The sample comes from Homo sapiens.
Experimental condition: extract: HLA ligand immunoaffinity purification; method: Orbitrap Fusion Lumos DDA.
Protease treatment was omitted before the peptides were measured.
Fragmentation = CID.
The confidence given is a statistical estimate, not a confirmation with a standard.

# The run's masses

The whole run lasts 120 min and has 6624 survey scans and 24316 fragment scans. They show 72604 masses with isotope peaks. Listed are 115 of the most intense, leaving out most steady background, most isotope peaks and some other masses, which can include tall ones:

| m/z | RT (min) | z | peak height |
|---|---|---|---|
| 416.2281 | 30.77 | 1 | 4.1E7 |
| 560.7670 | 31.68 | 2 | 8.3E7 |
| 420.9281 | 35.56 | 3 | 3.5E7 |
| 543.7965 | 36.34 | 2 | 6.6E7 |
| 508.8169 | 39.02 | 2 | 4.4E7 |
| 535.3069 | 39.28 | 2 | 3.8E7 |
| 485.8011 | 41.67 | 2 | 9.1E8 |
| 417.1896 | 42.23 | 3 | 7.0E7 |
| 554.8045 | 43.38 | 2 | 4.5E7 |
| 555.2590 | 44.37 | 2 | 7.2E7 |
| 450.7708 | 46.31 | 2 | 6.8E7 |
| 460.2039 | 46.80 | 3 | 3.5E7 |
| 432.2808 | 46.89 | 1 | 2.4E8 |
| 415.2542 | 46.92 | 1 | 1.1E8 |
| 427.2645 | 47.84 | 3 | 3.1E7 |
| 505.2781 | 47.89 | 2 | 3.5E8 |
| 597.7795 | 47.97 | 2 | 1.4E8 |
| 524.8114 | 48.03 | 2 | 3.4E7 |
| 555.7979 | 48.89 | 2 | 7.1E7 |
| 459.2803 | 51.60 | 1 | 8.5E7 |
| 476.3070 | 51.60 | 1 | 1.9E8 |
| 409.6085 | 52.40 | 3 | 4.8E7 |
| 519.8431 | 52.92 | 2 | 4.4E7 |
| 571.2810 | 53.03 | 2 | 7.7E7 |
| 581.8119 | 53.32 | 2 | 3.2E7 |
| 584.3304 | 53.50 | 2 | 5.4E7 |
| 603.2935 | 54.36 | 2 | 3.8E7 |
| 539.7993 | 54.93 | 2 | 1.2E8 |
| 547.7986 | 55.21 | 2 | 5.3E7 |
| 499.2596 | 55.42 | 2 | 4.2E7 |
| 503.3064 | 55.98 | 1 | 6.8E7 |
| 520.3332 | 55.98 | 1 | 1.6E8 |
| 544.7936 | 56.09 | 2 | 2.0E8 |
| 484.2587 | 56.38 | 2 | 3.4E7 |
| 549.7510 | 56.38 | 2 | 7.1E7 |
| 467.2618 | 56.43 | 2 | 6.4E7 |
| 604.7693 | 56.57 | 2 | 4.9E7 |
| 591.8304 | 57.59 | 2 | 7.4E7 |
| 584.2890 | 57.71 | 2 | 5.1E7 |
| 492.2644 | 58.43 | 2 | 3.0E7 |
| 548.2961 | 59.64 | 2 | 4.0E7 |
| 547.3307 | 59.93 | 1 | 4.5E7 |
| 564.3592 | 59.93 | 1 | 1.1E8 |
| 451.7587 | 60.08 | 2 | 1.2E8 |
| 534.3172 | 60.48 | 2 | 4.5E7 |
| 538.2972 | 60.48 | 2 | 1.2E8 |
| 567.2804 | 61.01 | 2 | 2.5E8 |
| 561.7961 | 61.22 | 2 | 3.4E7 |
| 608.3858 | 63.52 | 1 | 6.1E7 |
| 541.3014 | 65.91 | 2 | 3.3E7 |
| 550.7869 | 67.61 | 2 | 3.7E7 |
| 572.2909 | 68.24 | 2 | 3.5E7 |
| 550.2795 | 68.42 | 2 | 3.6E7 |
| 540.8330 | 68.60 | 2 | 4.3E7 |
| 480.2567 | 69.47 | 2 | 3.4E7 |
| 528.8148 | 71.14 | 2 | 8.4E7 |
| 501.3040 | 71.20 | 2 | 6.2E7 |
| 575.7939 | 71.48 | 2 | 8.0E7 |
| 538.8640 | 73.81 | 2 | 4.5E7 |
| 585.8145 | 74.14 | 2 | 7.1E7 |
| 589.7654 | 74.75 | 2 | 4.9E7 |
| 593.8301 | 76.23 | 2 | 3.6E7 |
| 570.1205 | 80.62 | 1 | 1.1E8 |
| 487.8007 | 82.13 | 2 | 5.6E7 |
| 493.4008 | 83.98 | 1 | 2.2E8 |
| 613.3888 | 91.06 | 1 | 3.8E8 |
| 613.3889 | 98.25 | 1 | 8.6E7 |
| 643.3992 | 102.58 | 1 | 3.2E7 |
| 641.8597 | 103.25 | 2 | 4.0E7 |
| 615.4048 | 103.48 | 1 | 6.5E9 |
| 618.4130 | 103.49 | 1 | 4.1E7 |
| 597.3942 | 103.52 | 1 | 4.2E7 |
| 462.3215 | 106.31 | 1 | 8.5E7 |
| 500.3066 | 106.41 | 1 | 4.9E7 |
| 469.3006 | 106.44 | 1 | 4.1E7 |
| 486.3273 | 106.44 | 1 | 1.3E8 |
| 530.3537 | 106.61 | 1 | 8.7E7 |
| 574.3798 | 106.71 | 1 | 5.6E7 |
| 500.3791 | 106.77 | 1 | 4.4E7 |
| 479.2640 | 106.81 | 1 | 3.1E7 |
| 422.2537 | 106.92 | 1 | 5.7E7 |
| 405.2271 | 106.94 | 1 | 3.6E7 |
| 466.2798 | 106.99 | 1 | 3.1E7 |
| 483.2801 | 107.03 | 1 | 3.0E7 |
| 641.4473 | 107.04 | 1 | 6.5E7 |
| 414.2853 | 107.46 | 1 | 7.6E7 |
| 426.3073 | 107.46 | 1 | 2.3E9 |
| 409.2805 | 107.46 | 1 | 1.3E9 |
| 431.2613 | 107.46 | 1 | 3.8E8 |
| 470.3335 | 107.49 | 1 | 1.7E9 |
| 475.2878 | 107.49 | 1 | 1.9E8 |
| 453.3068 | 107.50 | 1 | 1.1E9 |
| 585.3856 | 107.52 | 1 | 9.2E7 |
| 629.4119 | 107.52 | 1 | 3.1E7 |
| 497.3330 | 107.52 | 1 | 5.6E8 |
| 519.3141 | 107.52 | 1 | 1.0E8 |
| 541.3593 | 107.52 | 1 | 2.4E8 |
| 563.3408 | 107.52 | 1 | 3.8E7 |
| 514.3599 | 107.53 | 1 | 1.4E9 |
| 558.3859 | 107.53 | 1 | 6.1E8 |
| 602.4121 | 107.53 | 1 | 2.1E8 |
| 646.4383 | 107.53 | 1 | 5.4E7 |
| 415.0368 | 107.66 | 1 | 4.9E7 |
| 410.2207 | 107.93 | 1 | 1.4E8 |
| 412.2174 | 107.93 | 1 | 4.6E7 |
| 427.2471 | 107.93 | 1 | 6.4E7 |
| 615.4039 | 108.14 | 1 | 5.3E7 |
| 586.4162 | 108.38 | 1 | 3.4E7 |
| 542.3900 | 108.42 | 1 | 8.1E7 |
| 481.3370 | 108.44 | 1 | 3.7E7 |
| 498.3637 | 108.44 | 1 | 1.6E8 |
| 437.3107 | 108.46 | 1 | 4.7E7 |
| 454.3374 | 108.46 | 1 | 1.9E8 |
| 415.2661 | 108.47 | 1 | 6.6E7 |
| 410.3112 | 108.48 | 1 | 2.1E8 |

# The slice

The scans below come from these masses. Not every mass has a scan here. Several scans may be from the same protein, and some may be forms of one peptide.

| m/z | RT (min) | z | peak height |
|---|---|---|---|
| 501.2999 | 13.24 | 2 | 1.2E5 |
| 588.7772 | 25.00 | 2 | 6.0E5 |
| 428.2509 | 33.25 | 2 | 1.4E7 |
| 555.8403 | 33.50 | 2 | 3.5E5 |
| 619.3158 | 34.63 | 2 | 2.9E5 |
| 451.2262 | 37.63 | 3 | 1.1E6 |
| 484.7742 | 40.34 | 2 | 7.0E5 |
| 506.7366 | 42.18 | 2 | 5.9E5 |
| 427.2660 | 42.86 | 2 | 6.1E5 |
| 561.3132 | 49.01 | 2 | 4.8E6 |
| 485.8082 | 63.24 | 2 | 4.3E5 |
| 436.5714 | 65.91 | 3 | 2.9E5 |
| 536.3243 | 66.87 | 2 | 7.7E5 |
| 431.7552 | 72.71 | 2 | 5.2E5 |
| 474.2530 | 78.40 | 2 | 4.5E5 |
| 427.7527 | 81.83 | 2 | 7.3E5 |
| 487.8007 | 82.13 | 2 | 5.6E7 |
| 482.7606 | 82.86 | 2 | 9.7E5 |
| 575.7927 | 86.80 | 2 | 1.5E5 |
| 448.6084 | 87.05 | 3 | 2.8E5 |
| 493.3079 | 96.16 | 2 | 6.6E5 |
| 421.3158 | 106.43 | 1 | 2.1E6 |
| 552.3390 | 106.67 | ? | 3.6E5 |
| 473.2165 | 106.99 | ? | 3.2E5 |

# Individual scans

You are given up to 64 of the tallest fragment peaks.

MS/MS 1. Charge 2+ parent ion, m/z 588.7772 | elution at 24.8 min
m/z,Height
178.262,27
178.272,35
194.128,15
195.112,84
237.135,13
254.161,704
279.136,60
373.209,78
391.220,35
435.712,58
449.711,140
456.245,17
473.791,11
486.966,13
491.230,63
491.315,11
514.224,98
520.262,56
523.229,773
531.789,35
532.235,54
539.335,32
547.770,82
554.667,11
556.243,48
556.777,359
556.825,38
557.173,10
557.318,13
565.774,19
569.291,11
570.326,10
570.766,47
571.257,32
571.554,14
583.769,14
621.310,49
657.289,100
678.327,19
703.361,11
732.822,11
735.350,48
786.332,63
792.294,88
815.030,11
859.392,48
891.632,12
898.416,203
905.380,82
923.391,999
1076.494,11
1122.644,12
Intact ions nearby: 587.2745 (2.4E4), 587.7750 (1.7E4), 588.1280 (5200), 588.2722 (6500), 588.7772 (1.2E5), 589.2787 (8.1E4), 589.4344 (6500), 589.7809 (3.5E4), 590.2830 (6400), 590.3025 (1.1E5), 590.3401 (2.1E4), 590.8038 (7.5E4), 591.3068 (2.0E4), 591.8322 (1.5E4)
Sequence: RPHETGGYM(ox)L - 0.98
What each peak is: {"b2-NH3+": 237.135, "b2+": 254.161, "y2+": 279.136, "b3-H2O+": 373.209, "b3+": 391.220, "b8++": 449.711, "b9-H2O++": 514.224, "b4+": 520.262, "b9++": 523.229, "y5+": 556.243, "precursor-CH4SO++": 556.777, "b5+": 621.310, "y6+": 657.289, "b6+": 678.327, "b7+": 735.350, "y7+": 786.332, "y8-CH4SO+": 859.392, "b8+": 898.416, "y8-H2O+": 905.380, "y8+": 923.391}

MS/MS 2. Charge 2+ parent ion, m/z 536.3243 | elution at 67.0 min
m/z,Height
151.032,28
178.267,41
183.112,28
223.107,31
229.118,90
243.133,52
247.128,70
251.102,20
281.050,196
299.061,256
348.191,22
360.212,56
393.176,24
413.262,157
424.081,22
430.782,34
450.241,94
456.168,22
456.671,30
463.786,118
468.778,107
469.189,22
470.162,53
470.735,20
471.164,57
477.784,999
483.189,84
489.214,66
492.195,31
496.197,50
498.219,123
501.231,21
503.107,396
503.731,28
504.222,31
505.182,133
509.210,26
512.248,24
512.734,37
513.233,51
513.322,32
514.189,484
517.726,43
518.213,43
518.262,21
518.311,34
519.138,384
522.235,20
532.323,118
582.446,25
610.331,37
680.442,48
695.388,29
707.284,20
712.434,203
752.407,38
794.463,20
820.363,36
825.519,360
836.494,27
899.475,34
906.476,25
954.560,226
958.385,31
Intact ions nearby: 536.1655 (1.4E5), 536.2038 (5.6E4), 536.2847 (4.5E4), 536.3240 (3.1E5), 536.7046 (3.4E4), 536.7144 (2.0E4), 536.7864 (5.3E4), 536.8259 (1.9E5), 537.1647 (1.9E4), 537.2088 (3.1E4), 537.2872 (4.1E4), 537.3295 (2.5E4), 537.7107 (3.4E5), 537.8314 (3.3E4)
Sequence: RILTDILEV - 0.90
What each peak is: {"y2-H2O+": 229.118, "y2+": 247.128, "y3+": 360.212, "b7++": 413.262, "b8-H2O++": 468.778, "b8++": 477.784, "b6+": 712.434, "b7+": 825.519, "b8+": 954.560}

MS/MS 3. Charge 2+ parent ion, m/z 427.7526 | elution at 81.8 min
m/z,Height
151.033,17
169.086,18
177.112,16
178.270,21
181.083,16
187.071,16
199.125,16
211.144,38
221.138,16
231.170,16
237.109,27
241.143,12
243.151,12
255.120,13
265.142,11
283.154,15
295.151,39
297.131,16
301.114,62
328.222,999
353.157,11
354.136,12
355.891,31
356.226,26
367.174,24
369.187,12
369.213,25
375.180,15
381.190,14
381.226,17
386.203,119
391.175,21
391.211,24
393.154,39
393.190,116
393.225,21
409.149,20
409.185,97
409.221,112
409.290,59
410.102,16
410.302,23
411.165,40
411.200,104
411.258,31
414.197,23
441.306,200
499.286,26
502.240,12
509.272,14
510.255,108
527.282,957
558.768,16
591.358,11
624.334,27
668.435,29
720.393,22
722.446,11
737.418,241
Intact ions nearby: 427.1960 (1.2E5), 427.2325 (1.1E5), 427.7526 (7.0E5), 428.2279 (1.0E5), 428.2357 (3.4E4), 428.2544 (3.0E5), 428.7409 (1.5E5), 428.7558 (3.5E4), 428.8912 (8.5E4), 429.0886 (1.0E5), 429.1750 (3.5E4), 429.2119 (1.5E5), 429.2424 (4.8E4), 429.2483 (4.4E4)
Sequence: DANLLPLV - 0.99
What each peak is: {"b2+": 187.071, "LP internal": 211.144, "y2+": 231.170, "b3+": 301.114, "y3+": 328.222, "a4+": 386.203, "b4+": 414.197, "y4+": 441.306, "a5+": 499.286, "b5-H2O+": 509.272, "b5-NH3+": 510.255, "b5+": 527.282, "b6+": 624.334, "y6+": 668.435, "b7-NH3+": 720.393, "y7-NH3+": 722.446, "b7+": 737.418}

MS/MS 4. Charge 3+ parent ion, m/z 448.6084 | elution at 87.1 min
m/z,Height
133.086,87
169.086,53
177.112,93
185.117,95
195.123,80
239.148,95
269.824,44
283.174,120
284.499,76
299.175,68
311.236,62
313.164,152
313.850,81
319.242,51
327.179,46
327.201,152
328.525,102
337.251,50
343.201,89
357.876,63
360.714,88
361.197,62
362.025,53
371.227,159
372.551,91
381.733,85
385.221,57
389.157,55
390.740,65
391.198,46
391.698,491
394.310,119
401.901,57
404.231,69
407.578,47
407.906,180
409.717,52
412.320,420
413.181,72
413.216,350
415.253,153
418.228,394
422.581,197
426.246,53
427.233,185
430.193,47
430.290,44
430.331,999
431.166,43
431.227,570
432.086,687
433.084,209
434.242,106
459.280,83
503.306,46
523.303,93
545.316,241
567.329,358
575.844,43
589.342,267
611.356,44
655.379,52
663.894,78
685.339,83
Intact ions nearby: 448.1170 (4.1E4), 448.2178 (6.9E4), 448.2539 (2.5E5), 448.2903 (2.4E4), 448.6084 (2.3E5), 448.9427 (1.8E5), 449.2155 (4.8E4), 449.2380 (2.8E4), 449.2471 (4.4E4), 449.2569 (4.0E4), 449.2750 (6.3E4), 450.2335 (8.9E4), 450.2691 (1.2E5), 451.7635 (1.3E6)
Sequence: no peptide assigned

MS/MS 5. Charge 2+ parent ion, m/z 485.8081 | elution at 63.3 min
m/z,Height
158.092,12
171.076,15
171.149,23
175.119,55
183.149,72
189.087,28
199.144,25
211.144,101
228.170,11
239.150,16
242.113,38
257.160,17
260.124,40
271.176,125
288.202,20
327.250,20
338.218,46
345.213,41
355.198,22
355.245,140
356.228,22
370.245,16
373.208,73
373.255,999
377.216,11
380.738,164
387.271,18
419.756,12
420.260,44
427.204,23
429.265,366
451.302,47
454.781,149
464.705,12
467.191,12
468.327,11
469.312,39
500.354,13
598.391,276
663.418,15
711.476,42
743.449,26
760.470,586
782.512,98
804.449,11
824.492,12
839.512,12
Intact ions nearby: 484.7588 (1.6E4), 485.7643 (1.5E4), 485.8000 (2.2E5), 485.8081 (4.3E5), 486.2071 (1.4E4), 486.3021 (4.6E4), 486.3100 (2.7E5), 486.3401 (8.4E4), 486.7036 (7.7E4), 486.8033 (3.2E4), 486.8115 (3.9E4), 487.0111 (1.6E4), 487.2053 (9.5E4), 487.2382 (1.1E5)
Sequence: LPPYLRVI - 0.98
What each peak is: {"a2+": 183.149, "b2+": 211.144, "y3-NH3+": 370.245, "y6++": 380.738, "y3+": 387.271, "b7++": 420.260, "y7++": 429.265, "y4+": 500.354, "y5+": 663.418, "y6-NH3+": 743.449, "y6+": 760.470, "b7+": 839.512}
Further peaks fit a co-eluting peptide: TSALPIIQK/2 at m/z 485.80, with b2+ 189.087, b3+ 260.124, b4+ 373.208, y5+ 598.391, y6+ 711.476, y7+ 782.512

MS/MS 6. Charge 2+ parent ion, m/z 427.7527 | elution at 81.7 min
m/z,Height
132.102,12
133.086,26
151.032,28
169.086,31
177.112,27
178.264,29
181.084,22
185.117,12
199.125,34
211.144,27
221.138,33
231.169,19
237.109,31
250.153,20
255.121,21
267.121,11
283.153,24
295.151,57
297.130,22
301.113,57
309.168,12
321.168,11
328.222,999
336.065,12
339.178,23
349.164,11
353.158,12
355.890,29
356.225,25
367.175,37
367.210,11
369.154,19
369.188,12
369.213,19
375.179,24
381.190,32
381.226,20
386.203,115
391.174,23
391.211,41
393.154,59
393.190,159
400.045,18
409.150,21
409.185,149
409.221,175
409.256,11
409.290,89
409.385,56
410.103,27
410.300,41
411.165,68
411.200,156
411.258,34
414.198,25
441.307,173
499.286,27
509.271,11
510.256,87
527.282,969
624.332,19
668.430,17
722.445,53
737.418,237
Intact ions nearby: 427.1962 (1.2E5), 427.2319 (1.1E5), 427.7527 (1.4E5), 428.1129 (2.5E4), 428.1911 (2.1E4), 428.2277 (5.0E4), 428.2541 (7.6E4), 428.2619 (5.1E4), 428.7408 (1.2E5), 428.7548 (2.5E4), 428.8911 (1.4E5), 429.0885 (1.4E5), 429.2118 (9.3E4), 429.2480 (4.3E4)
The same precursor as scan 3 and at about the same time. Shared peaks include scan 3's b4+, b5+, b6+, b7+, y2+, y3+, y4+ and y6+.
Sequence: DANLLPLV - 0.95
What each peak is: {"LP internal": 211.144, "y2+": 231.169, "b3+": 301.113, "y3+": 328.222, "a4+": 386.203, "b4+": 414.198, "y4+": 441.307, "a5+": 499.286, "b5-H2O+": 509.271, "b5-NH3+": 510.256, "b5+": 527.282, "b6+": 624.332, "y6+": 668.430, "y7-NH3+": 722.445, "b7+": 737.418}

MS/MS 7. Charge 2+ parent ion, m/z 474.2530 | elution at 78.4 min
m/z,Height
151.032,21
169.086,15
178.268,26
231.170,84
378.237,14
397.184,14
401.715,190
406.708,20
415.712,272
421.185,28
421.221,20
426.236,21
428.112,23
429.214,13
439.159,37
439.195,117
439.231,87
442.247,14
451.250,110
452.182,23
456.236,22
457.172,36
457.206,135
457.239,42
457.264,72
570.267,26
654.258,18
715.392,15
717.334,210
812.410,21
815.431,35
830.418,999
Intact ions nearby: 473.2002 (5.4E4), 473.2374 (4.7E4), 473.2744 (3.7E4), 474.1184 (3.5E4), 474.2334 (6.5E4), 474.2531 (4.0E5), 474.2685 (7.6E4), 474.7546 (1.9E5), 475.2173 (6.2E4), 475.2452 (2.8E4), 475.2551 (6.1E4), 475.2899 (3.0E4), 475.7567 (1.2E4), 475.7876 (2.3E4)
Sequence: DGFHIFIV - 0.75; else something unlisted - 0.25
What each peak is: {"y2+": 231.170, "y3+": 378.237, "b7-H2O++": 406.708, "b7++": 415.712, "b5+": 570.267, "b6+": 717.334, "b7-H2O+": 812.410, "b7+": 830.418}

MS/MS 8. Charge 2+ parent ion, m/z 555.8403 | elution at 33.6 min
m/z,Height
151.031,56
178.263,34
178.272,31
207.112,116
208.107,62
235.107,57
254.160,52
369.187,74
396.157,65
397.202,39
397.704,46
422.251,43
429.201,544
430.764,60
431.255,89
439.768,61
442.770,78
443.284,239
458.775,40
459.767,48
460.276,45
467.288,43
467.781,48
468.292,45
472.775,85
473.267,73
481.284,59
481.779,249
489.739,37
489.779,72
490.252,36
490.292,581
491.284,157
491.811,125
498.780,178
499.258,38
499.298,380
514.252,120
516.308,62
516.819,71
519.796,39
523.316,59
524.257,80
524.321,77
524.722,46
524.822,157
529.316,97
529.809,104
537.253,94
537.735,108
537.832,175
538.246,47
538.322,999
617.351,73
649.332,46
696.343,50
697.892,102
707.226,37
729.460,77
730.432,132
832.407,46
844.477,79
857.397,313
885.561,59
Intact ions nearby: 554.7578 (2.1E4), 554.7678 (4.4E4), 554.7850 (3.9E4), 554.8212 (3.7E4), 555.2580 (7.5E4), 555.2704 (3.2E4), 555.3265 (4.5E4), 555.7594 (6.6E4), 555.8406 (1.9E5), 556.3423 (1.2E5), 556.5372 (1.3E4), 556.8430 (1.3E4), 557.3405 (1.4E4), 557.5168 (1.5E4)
Sequence: QPRRLLNTL - 0.99
What each peak is: {"b2-H2O+": 208.107, "b7-H2O++": 430.764, "b7-NH3++": 431.255, "b7++": 439.768, "y7++": 443.284, "y4+": 460.276, "b8-H2O++": 481.284, "b8-NH3++": 481.779, "b8++": 490.292, "y8++": 491.811, "b4+": 538.322, "y6+": 729.460, "y7+": 885.561}

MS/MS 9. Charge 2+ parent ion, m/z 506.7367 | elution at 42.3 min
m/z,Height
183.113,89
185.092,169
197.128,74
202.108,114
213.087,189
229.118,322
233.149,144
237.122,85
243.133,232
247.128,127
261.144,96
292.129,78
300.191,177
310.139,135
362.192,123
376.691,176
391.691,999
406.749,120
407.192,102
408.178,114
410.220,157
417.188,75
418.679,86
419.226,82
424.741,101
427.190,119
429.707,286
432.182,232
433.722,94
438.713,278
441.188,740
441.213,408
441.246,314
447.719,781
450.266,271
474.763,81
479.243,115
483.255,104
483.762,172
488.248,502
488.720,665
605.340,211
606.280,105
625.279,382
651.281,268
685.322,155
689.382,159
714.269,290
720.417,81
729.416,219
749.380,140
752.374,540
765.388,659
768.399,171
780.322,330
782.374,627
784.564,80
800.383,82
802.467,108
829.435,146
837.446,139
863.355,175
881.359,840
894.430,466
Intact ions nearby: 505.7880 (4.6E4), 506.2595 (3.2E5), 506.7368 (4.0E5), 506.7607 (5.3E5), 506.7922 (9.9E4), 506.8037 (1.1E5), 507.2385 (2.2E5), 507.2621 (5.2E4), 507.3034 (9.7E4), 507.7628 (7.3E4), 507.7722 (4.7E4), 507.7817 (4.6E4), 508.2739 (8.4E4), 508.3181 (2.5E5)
Sequence: DPPPPM(ox)ETI - 0.99
What each peak is: {"a2+": 185.092, "b2+": 213.087, "y2+": 233.149, "b3-H2O+": 292.129, "b3+": 310.139, "y3+": 362.192, "b4+": 407.192, "y5+": 606.280, "b6+": 651.281, "y6-H2O+": 685.322, "b7+": 780.322, "y7-H2O+": 782.374, "y7+": 800.383, "b8-H2O+": 863.355}

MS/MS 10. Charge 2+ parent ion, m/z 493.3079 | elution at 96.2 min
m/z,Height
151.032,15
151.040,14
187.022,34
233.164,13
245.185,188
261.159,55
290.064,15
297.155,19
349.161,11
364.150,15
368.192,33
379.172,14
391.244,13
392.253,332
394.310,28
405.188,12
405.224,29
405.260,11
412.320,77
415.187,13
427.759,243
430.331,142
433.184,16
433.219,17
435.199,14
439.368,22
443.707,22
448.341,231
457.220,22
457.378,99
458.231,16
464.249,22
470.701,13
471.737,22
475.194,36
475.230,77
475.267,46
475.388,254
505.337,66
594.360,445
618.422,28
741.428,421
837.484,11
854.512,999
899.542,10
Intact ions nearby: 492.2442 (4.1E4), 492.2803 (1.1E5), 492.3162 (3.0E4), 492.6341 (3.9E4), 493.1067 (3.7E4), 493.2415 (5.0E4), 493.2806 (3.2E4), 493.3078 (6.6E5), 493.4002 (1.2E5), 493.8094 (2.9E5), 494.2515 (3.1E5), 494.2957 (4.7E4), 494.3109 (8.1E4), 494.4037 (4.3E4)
Sequence: APAQLLFLL - 0.98
What each peak is: {"LF-CO internal": 233.164, "y2+": 245.185, "LF internal": 261.159, "PAQ internal": 297.155, "b4+": 368.192, "y3+": 392.253, "b5-NH3+": 464.249, "y4+": 505.337, "b6+": 594.360, "y5+": 618.422, "b7+": 741.428, "b8-NH3+": 837.484, "b8+": 854.512}

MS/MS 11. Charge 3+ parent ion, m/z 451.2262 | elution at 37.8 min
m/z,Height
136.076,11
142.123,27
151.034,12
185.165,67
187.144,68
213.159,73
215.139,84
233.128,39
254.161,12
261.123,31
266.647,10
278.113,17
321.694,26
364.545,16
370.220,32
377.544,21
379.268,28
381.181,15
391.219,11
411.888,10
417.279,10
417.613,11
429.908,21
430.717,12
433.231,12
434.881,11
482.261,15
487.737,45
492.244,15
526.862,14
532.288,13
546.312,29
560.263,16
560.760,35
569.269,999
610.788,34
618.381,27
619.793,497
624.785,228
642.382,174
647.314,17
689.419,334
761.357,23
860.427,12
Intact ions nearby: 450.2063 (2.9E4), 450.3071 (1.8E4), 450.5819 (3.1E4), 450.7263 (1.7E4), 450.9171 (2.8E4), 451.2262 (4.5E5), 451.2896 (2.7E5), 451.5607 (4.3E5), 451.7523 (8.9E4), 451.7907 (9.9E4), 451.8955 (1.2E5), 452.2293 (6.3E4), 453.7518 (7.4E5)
Sequence: ITYNVNDTFHK - 0.99
What each peak is: {"imm. Y": 136.076, "a2+": 187.144, "b2+": 215.139, "y4++": 266.647, "YN internal": 278.113, "y6++": 381.181, "y7++": 430.717, "y8++": 487.737, "b4+": 492.244, "y4+": 532.288, "y9-H2O++": 560.263, "y9-NH3++": 560.760, "y9++": 569.269, "y10-H2O++": 610.788, "y10++": 619.793, "y5+": 647.314, "y6+": 761.357, "y7+": 860.427}

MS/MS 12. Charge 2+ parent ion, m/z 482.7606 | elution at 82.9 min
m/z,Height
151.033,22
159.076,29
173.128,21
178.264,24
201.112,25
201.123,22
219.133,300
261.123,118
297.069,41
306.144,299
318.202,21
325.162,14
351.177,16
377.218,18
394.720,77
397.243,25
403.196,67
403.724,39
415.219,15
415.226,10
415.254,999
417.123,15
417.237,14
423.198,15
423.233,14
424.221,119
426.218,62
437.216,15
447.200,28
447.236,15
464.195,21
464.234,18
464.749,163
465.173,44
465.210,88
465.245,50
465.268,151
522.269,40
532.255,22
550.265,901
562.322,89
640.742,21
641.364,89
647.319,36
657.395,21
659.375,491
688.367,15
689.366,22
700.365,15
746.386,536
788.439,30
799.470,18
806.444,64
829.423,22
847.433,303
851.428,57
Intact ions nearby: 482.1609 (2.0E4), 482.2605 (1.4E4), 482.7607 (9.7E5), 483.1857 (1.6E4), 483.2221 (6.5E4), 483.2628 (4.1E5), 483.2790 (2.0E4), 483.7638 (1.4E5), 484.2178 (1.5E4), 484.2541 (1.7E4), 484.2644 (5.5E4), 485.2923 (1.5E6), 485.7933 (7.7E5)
Sequence: SAFPFPVTV - 0.99
What each peak is: {"b2+": 159.076, "y2-H2O+": 201.123, "y2+": 219.133, "b3+": 306.144, "y3+": 318.202, "y4-H2O+": 397.243, "b4+": 403.196, "y4+": 415.254, "a5+": 522.269, "b5-H2O+": 532.255, "b5+": 550.265, "y5+": 562.322, "y6-H2O+": 641.364, "b6+": 647.319, "y6+": 659.375, "b7+": 746.386, "y7-H2O+": 788.439, "y7+": 806.444, "b8-H2O+": 829.423, "b8+": 847.433}

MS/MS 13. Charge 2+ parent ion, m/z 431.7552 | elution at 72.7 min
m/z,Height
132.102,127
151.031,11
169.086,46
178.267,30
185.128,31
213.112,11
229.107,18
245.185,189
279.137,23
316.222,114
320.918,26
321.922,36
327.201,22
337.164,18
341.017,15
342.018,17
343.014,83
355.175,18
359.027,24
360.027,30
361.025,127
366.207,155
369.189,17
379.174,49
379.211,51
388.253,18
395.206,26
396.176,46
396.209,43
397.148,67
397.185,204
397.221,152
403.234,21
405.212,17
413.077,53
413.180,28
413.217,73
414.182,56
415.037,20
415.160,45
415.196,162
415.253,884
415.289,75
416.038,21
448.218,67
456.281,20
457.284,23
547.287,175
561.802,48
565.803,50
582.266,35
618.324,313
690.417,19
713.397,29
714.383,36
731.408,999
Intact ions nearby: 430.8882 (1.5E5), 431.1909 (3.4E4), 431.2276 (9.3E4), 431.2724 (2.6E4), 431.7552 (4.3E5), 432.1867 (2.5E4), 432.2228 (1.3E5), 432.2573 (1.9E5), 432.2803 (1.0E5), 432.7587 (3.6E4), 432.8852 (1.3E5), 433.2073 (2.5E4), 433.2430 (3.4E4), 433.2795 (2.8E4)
Sequence: TAFQVAII - 0.99
What each peak is: {"y1+": 132.102, "AI internal": 185.128, "y2+": 245.185, "y3+": 316.222, "y4+": 415.289, "b4+": 448.218, "b5+": 547.287, "b6+": 618.324, "y6+": 690.417, "b7-H2O+": 713.397, "b7-NH3+": 714.383, "b7+": 731.408}

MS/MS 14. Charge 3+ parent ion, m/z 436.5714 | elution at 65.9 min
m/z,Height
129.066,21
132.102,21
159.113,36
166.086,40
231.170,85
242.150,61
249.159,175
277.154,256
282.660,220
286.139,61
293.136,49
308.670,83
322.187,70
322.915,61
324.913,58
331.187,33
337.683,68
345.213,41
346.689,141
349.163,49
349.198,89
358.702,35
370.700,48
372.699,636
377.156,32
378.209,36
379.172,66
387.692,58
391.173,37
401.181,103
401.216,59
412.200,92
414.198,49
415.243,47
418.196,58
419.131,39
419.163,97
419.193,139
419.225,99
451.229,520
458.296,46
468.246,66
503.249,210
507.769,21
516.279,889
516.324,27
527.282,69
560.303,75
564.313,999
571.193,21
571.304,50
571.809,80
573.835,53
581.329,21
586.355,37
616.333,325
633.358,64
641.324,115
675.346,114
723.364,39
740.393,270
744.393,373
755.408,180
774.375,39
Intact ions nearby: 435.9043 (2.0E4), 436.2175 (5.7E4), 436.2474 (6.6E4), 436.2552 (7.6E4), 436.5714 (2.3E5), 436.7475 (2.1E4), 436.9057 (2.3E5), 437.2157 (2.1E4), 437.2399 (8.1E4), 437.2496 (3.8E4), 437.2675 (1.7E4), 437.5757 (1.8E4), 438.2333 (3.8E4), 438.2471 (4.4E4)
Sequence: IYPELQIERF - 0.99
What each peak is: {"y1+": 166.086, "LQ internal": 242.150, "a2+": 249.159, "b2+": 277.154, "y4++": 282.660, "y2+": 322.187, "y5-H2O++": 337.683, "y5++": 346.689, "y3+": 451.229, "PELQ internal": 468.246, "b4+": 503.249, "y8-NH3++": 507.769, "y8++": 516.279, "y4+": 564.313, "b9++": 571.809, "PELQI internal": 581.329, "b5+": 616.333, "y5-NH3+": 675.346, "b6+": 744.393}

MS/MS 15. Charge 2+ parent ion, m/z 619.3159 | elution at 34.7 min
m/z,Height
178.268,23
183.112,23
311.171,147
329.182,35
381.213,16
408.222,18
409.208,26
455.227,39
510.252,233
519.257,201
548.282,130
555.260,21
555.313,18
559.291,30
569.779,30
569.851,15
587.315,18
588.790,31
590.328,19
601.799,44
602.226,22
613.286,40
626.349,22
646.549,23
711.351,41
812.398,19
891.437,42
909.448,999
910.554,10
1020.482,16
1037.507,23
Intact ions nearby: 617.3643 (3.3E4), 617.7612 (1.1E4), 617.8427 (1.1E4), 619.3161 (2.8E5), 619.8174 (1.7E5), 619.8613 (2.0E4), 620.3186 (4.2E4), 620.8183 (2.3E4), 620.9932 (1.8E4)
Sequence: VTQPTVGM(ox)NFK - 0.99
What each peak is: {"b2-H2O+": 183.112, "b3-H2O+": 311.171, "b3+": 329.182, "y3+": 408.222, "b4-NH3+": 409.208, "y8++": 455.227, "b5-NH3+": 510.252, "y9++": 519.257, "y5-CH4SO+": 548.282, "y4+": 555.260, "y10++": 569.779, "precursor-CH4SO++": 587.315, "b6+": 626.349, "y6+": 711.351, "y7+": 812.398, "y8-H2O+": 891.437, "y8+": 909.448, "y9-NH3+": 1020.482, "y9+": 1037.507}

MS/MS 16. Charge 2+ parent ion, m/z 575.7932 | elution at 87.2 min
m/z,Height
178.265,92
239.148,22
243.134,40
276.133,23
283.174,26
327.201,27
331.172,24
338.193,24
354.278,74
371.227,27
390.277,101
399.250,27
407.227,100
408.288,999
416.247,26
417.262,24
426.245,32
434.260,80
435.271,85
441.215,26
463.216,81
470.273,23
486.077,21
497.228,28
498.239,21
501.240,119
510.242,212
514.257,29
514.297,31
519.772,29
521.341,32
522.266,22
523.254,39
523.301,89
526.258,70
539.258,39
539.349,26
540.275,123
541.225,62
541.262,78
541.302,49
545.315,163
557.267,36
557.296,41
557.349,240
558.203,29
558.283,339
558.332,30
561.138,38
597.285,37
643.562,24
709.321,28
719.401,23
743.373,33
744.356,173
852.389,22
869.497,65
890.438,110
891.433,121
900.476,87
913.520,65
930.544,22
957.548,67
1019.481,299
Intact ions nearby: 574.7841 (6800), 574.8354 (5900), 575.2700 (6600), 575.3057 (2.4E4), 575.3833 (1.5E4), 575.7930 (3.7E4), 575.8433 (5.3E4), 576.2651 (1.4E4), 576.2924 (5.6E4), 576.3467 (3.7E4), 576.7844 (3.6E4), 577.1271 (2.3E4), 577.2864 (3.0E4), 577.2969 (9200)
Sequence: ELPEQFFQL - 0.85; else something unlisted - 0.15
What each peak is: {"b2+": 243.134, "y3+": 407.227, "b5+": 597.285, "b6+": 744.356, "y7-H2O+": 890.438, "b7+": 891.433, "b8+": 1019.481}

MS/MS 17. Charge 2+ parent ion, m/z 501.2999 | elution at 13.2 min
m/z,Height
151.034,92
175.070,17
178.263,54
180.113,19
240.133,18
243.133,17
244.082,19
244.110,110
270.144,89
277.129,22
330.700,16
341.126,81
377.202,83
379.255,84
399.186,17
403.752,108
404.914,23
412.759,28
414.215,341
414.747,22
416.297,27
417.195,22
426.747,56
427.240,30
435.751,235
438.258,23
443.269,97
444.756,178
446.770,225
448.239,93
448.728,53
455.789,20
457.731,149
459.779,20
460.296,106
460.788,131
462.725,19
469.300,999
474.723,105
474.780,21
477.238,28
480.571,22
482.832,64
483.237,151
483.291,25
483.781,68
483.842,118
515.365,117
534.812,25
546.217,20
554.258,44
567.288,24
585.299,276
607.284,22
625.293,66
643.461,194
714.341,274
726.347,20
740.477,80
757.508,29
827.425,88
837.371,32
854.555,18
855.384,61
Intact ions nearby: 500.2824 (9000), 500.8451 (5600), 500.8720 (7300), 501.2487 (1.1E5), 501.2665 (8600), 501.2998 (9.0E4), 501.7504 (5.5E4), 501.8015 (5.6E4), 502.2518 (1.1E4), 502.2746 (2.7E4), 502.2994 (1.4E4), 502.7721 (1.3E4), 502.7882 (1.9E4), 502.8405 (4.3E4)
Sequence: M(ox)PNKVRKI - 0.99
What each peak is: {"b3-H2O+": 341.126, "y6++": 379.255, "y3+": 416.297, "b7-H2O++": 426.747, "b7-NH3++": 427.240, "b7++": 435.751, "precursor-CH4SO++": 469.300, "y4+": 515.365, "y5+": 643.461, "y6-NH3+": 740.477, "y6+": 757.508, "y7+": 854.555}
Further peaks fit a co-eluting peptide: SSLEHATEK/2 at m/z 501.25, with b2+ 175.070, y3+ 377.202, b4+ 417.195, y4+ 448.239, b5+ 554.258, y5+ 585.299, b6+ 625.293, y6+ 714.341, y7+ 827.425, b8+ 855.384

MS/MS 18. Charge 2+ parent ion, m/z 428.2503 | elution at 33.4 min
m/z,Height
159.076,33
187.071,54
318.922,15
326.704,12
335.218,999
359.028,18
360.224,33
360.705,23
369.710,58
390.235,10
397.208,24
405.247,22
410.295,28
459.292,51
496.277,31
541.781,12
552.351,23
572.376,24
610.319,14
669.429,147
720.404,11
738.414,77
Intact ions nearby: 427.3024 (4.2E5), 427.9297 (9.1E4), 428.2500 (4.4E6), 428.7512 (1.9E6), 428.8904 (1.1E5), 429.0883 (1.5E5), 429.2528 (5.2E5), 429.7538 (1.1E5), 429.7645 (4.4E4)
Sequence: DAPIVNKV - 0.99
What each peak is: {"a2+": 159.076, "b2+": 187.071, "y6-NH3++": 326.704, "y6++": 335.218, "y3+": 360.224, "b7-H2O++": 360.705, "b7++": 369.710, "b4+": 397.208, "y4+": 459.292, "b5+": 496.277, "PIVNK internal": 552.351, "y5+": 572.376, "b6+": 610.319, "y6+": 669.429, "b7-H2O+": 720.404, "b7+": 738.414}

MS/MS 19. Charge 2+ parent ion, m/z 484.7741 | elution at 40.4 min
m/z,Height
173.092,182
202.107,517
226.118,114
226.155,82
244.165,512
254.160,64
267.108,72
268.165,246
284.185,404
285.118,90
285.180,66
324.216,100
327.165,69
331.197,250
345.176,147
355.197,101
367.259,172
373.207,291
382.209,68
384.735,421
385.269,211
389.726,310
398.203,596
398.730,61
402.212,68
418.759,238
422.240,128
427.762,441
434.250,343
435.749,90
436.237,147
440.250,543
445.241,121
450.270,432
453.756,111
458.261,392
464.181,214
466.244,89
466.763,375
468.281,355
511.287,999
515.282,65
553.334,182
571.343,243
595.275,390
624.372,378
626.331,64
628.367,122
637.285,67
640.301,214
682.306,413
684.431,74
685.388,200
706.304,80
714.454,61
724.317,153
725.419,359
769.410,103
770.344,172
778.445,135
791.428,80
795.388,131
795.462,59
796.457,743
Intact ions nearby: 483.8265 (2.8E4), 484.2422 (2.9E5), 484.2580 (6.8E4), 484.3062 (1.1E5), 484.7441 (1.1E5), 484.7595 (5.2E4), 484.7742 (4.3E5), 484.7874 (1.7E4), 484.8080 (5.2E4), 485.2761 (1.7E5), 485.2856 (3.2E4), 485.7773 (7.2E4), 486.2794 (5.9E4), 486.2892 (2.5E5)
Sequence: ATATLIIEH - 0.99
What each peak is: {"b2+": 173.092, "b3-H2O+": 226.118, "y2-H2O+": 267.108, "y2+": 285.118, "b4-H2O+": 327.165, "b4+": 345.176, "y7-H2O++": 389.726, "y3+": 398.203, "y7++": 398.730, "b5-H2O+": 440.250, "b5+": 458.261, "y4+": 511.287, "b6-H2O+": 553.334, "b6+": 571.343, "y5+": 624.372, "b7+": 684.431, "y6+": 725.419, "y7-H2O+": 778.445, "b8-H2O+": 795.462, "y7+": 796.457}

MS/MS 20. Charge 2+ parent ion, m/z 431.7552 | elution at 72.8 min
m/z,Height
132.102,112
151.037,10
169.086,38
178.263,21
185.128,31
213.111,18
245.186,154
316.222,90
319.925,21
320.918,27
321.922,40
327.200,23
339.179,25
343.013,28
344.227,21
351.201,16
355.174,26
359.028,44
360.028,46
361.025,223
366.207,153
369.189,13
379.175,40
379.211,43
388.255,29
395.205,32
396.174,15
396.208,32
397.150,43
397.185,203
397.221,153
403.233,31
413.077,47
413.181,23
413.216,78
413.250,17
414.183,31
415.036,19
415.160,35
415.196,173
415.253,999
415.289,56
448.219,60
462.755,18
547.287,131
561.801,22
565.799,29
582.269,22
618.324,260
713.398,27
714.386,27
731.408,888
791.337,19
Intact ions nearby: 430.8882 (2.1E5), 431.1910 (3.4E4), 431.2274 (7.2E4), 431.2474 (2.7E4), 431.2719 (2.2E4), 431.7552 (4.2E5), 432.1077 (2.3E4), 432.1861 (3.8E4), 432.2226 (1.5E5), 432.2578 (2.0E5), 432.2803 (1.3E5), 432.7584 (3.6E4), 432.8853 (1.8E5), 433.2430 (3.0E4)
The same precursor as scan 13 and at about the same time. Recurring here: scan 13's b4+, b5+, b6+, b7+, y1+, y2+, y3+ and y4+.
Sequence: TAFQVAII - 0.95
What each peak is: {"y1+": 132.102, "y2+": 245.186, "y3+": 316.222, "y4+": 415.289, "b4+": 448.219, "b5+": 547.287, "b6+": 618.324, "b7-H2O+": 713.398, "b7-NH3+": 714.386, "b7+": 731.408}

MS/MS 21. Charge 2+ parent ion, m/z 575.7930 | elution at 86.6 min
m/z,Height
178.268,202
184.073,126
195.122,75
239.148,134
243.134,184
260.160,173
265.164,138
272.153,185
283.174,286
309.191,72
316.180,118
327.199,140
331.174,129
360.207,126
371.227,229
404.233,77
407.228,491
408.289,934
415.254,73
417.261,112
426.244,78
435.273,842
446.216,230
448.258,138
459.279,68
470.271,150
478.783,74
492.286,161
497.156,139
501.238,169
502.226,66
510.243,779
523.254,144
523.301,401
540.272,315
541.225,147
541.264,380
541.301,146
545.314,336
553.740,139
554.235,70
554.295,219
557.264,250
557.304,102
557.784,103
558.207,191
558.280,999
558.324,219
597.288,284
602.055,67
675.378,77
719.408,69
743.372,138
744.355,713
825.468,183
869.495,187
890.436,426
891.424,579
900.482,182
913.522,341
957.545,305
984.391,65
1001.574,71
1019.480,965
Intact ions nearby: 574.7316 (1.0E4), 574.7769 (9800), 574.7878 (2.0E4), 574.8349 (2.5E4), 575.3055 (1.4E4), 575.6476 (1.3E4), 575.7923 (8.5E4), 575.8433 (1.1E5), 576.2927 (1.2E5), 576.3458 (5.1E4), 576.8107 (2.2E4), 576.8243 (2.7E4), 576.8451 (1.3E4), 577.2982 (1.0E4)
Same precursor as scan 16. Shared peaks include that scan's b2+, b5+, b6+, b7+, b8+ and y3+.
Sequence: ELPEQFFQL - 0.98
What each peak is: {"b2+": 243.134, "y2+": 260.160, "y3+": 407.228, "PEQF internal": 502.226, "y4+": 554.295, "b5+": 597.288, "b6+": 744.355, "y7-H2O+": 890.436, "b7+": 891.424, "b8+": 1019.480}

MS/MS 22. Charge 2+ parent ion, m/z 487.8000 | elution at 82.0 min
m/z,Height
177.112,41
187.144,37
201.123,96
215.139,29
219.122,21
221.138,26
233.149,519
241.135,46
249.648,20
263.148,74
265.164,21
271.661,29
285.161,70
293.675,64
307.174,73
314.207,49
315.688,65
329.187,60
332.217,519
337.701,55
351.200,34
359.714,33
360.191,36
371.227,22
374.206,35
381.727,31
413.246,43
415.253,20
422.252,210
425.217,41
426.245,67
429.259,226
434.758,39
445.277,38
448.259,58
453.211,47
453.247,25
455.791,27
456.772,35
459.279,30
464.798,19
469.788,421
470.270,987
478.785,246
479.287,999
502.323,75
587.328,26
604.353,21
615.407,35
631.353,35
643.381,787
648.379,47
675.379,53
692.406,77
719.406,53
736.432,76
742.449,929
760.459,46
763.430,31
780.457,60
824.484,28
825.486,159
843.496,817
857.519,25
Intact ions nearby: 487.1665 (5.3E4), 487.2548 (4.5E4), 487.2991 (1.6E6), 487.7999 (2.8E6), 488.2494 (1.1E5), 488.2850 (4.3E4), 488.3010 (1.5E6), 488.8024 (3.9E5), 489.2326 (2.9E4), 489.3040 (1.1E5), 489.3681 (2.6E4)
Sequence: VPYIGIVTI - 0.99
What each peak is: {"VT internal": 201.123, "y2-H2O+": 215.139, "y2+": 233.149, "y3-H2O+": 314.207, "y3+": 332.217, "b3+": 360.191, "GIVT internal": 371.227, "PYI internal": 374.206, "precursor-NH3++": 479.287, "y5+": 502.323, "y6+": 615.407, "b6+": 643.381, "b7+": 742.449, "y7-H2O+": 760.459, "b8-H2O+": 825.486, "b8+": 843.496, "y8-H2O+": 857.519}

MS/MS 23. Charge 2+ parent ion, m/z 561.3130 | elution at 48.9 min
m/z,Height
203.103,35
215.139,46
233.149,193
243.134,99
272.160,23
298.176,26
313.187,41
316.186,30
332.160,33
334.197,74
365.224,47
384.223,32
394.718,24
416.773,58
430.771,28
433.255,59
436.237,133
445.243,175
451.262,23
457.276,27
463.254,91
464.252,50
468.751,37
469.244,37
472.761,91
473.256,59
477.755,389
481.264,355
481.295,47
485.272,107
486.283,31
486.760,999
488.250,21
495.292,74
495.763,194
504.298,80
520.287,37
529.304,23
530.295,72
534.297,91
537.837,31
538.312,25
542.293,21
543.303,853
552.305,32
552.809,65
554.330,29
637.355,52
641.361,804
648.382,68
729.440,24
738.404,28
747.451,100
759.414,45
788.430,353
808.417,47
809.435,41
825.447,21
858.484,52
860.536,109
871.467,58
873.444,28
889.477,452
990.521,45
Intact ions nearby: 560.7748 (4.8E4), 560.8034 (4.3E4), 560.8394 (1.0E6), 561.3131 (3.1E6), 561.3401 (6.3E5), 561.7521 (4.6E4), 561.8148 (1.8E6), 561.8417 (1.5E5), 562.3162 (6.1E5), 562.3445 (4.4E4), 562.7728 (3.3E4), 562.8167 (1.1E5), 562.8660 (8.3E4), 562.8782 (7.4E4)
Sequence: SPKATGVFTTL - 0.99
What each peak is: {"TT internal": 203.103, "y2-H2O+": 215.139, "y2+": 233.149, "b3+": 313.187, "y3-H2O+": 316.186, "y3+": 334.197, "b4+": 384.223, "b8++": 394.718, "b9-H2O++": 436.237, "b9++": 445.243, "a5+": 457.276, "y4-H2O+": 463.254, "y4+": 481.264, "b5+": 485.272, "b10-H2O++": 486.760, "b10++": 495.763, "b6+": 542.293, "precursor-H2O++": 552.305, "PKATGV internal": 554.330, "y6+": 637.355, "b7+": 641.361, "y7+": 738.404, "b8+": 788.430, "y8+": 809.435, "b9-H2O+": 871.467, "b9+": 889.477, "b10+": 990.521}
Further peaks fit a co-eluting peptide: RYLSKVLEL/2 at m/z 560.84, with b3+ 433.255, b4+ 520.287, b5+ 648.382, b6+ 747.451, b7+ 860.536

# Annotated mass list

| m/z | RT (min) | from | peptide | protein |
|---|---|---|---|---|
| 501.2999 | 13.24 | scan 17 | M(ox)PNKVRKI | ADAR |
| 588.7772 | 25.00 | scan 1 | RPHETGGYM(ox)L | FN1 |
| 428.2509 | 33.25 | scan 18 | DAPIVNKV | FN1 |
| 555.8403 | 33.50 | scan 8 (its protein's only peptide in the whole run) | QPRRLLNTL | USP1 (rests on one peptide) |
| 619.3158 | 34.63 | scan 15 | VTQPTVGM(ox)NFK | RPS17 |
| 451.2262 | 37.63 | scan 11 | ITYNVNDTFHK | FN1 |
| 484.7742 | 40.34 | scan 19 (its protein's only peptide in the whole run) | ATATLIIEH | GNPNAT1 (rests on one peptide) |
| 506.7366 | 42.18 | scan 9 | DPPPPM(ox)ETI | KPNA4 |
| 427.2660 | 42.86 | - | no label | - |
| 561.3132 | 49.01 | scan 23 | SPKATGVFTTL | FN1 |
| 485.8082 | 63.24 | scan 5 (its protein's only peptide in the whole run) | LPPYLRVI | NAMPT (rests on one peptide) |
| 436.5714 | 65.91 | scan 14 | IYPELQIERF | APBB1IP |
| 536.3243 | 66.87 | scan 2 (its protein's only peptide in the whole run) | RILTDILEV | KIAA0930 (rests on one peptide) |
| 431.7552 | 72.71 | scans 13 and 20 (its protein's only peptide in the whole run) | TAFQVAII | SHANK3 (rests on one peptide) |
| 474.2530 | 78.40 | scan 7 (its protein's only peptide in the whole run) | DGFHIFIV (uncertain) | TMEM87B, if the peptide is right (rests on one peptide) |
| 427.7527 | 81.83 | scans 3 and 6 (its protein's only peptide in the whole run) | DANLLPLV | TTI1 (rests on one peptide) |
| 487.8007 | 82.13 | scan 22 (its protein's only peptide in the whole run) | VPYIGIVTI | SEC11A (rests on one peptide) |
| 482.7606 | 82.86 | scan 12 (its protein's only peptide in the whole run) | SAFPFPVTV | SLC35E1 (rests on one peptide) |
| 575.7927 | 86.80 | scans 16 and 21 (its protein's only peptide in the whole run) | ELPEQFFQL | LRRC1 (rests on one peptide) |
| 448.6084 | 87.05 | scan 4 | no label | - |
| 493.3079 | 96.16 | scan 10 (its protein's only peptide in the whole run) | APAQLLFLL | IGKV3D-11 (or a close relative) (rests on one peptide) |
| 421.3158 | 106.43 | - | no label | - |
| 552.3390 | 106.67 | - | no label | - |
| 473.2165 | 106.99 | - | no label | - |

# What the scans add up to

- Scans 1, 11, 18 and 23: 4 peptides of Fibronectin (FN1, P02751). These scans cover residues 156-165, 523-533, 1075-1085 and 1163-1170 of its 2477 residues.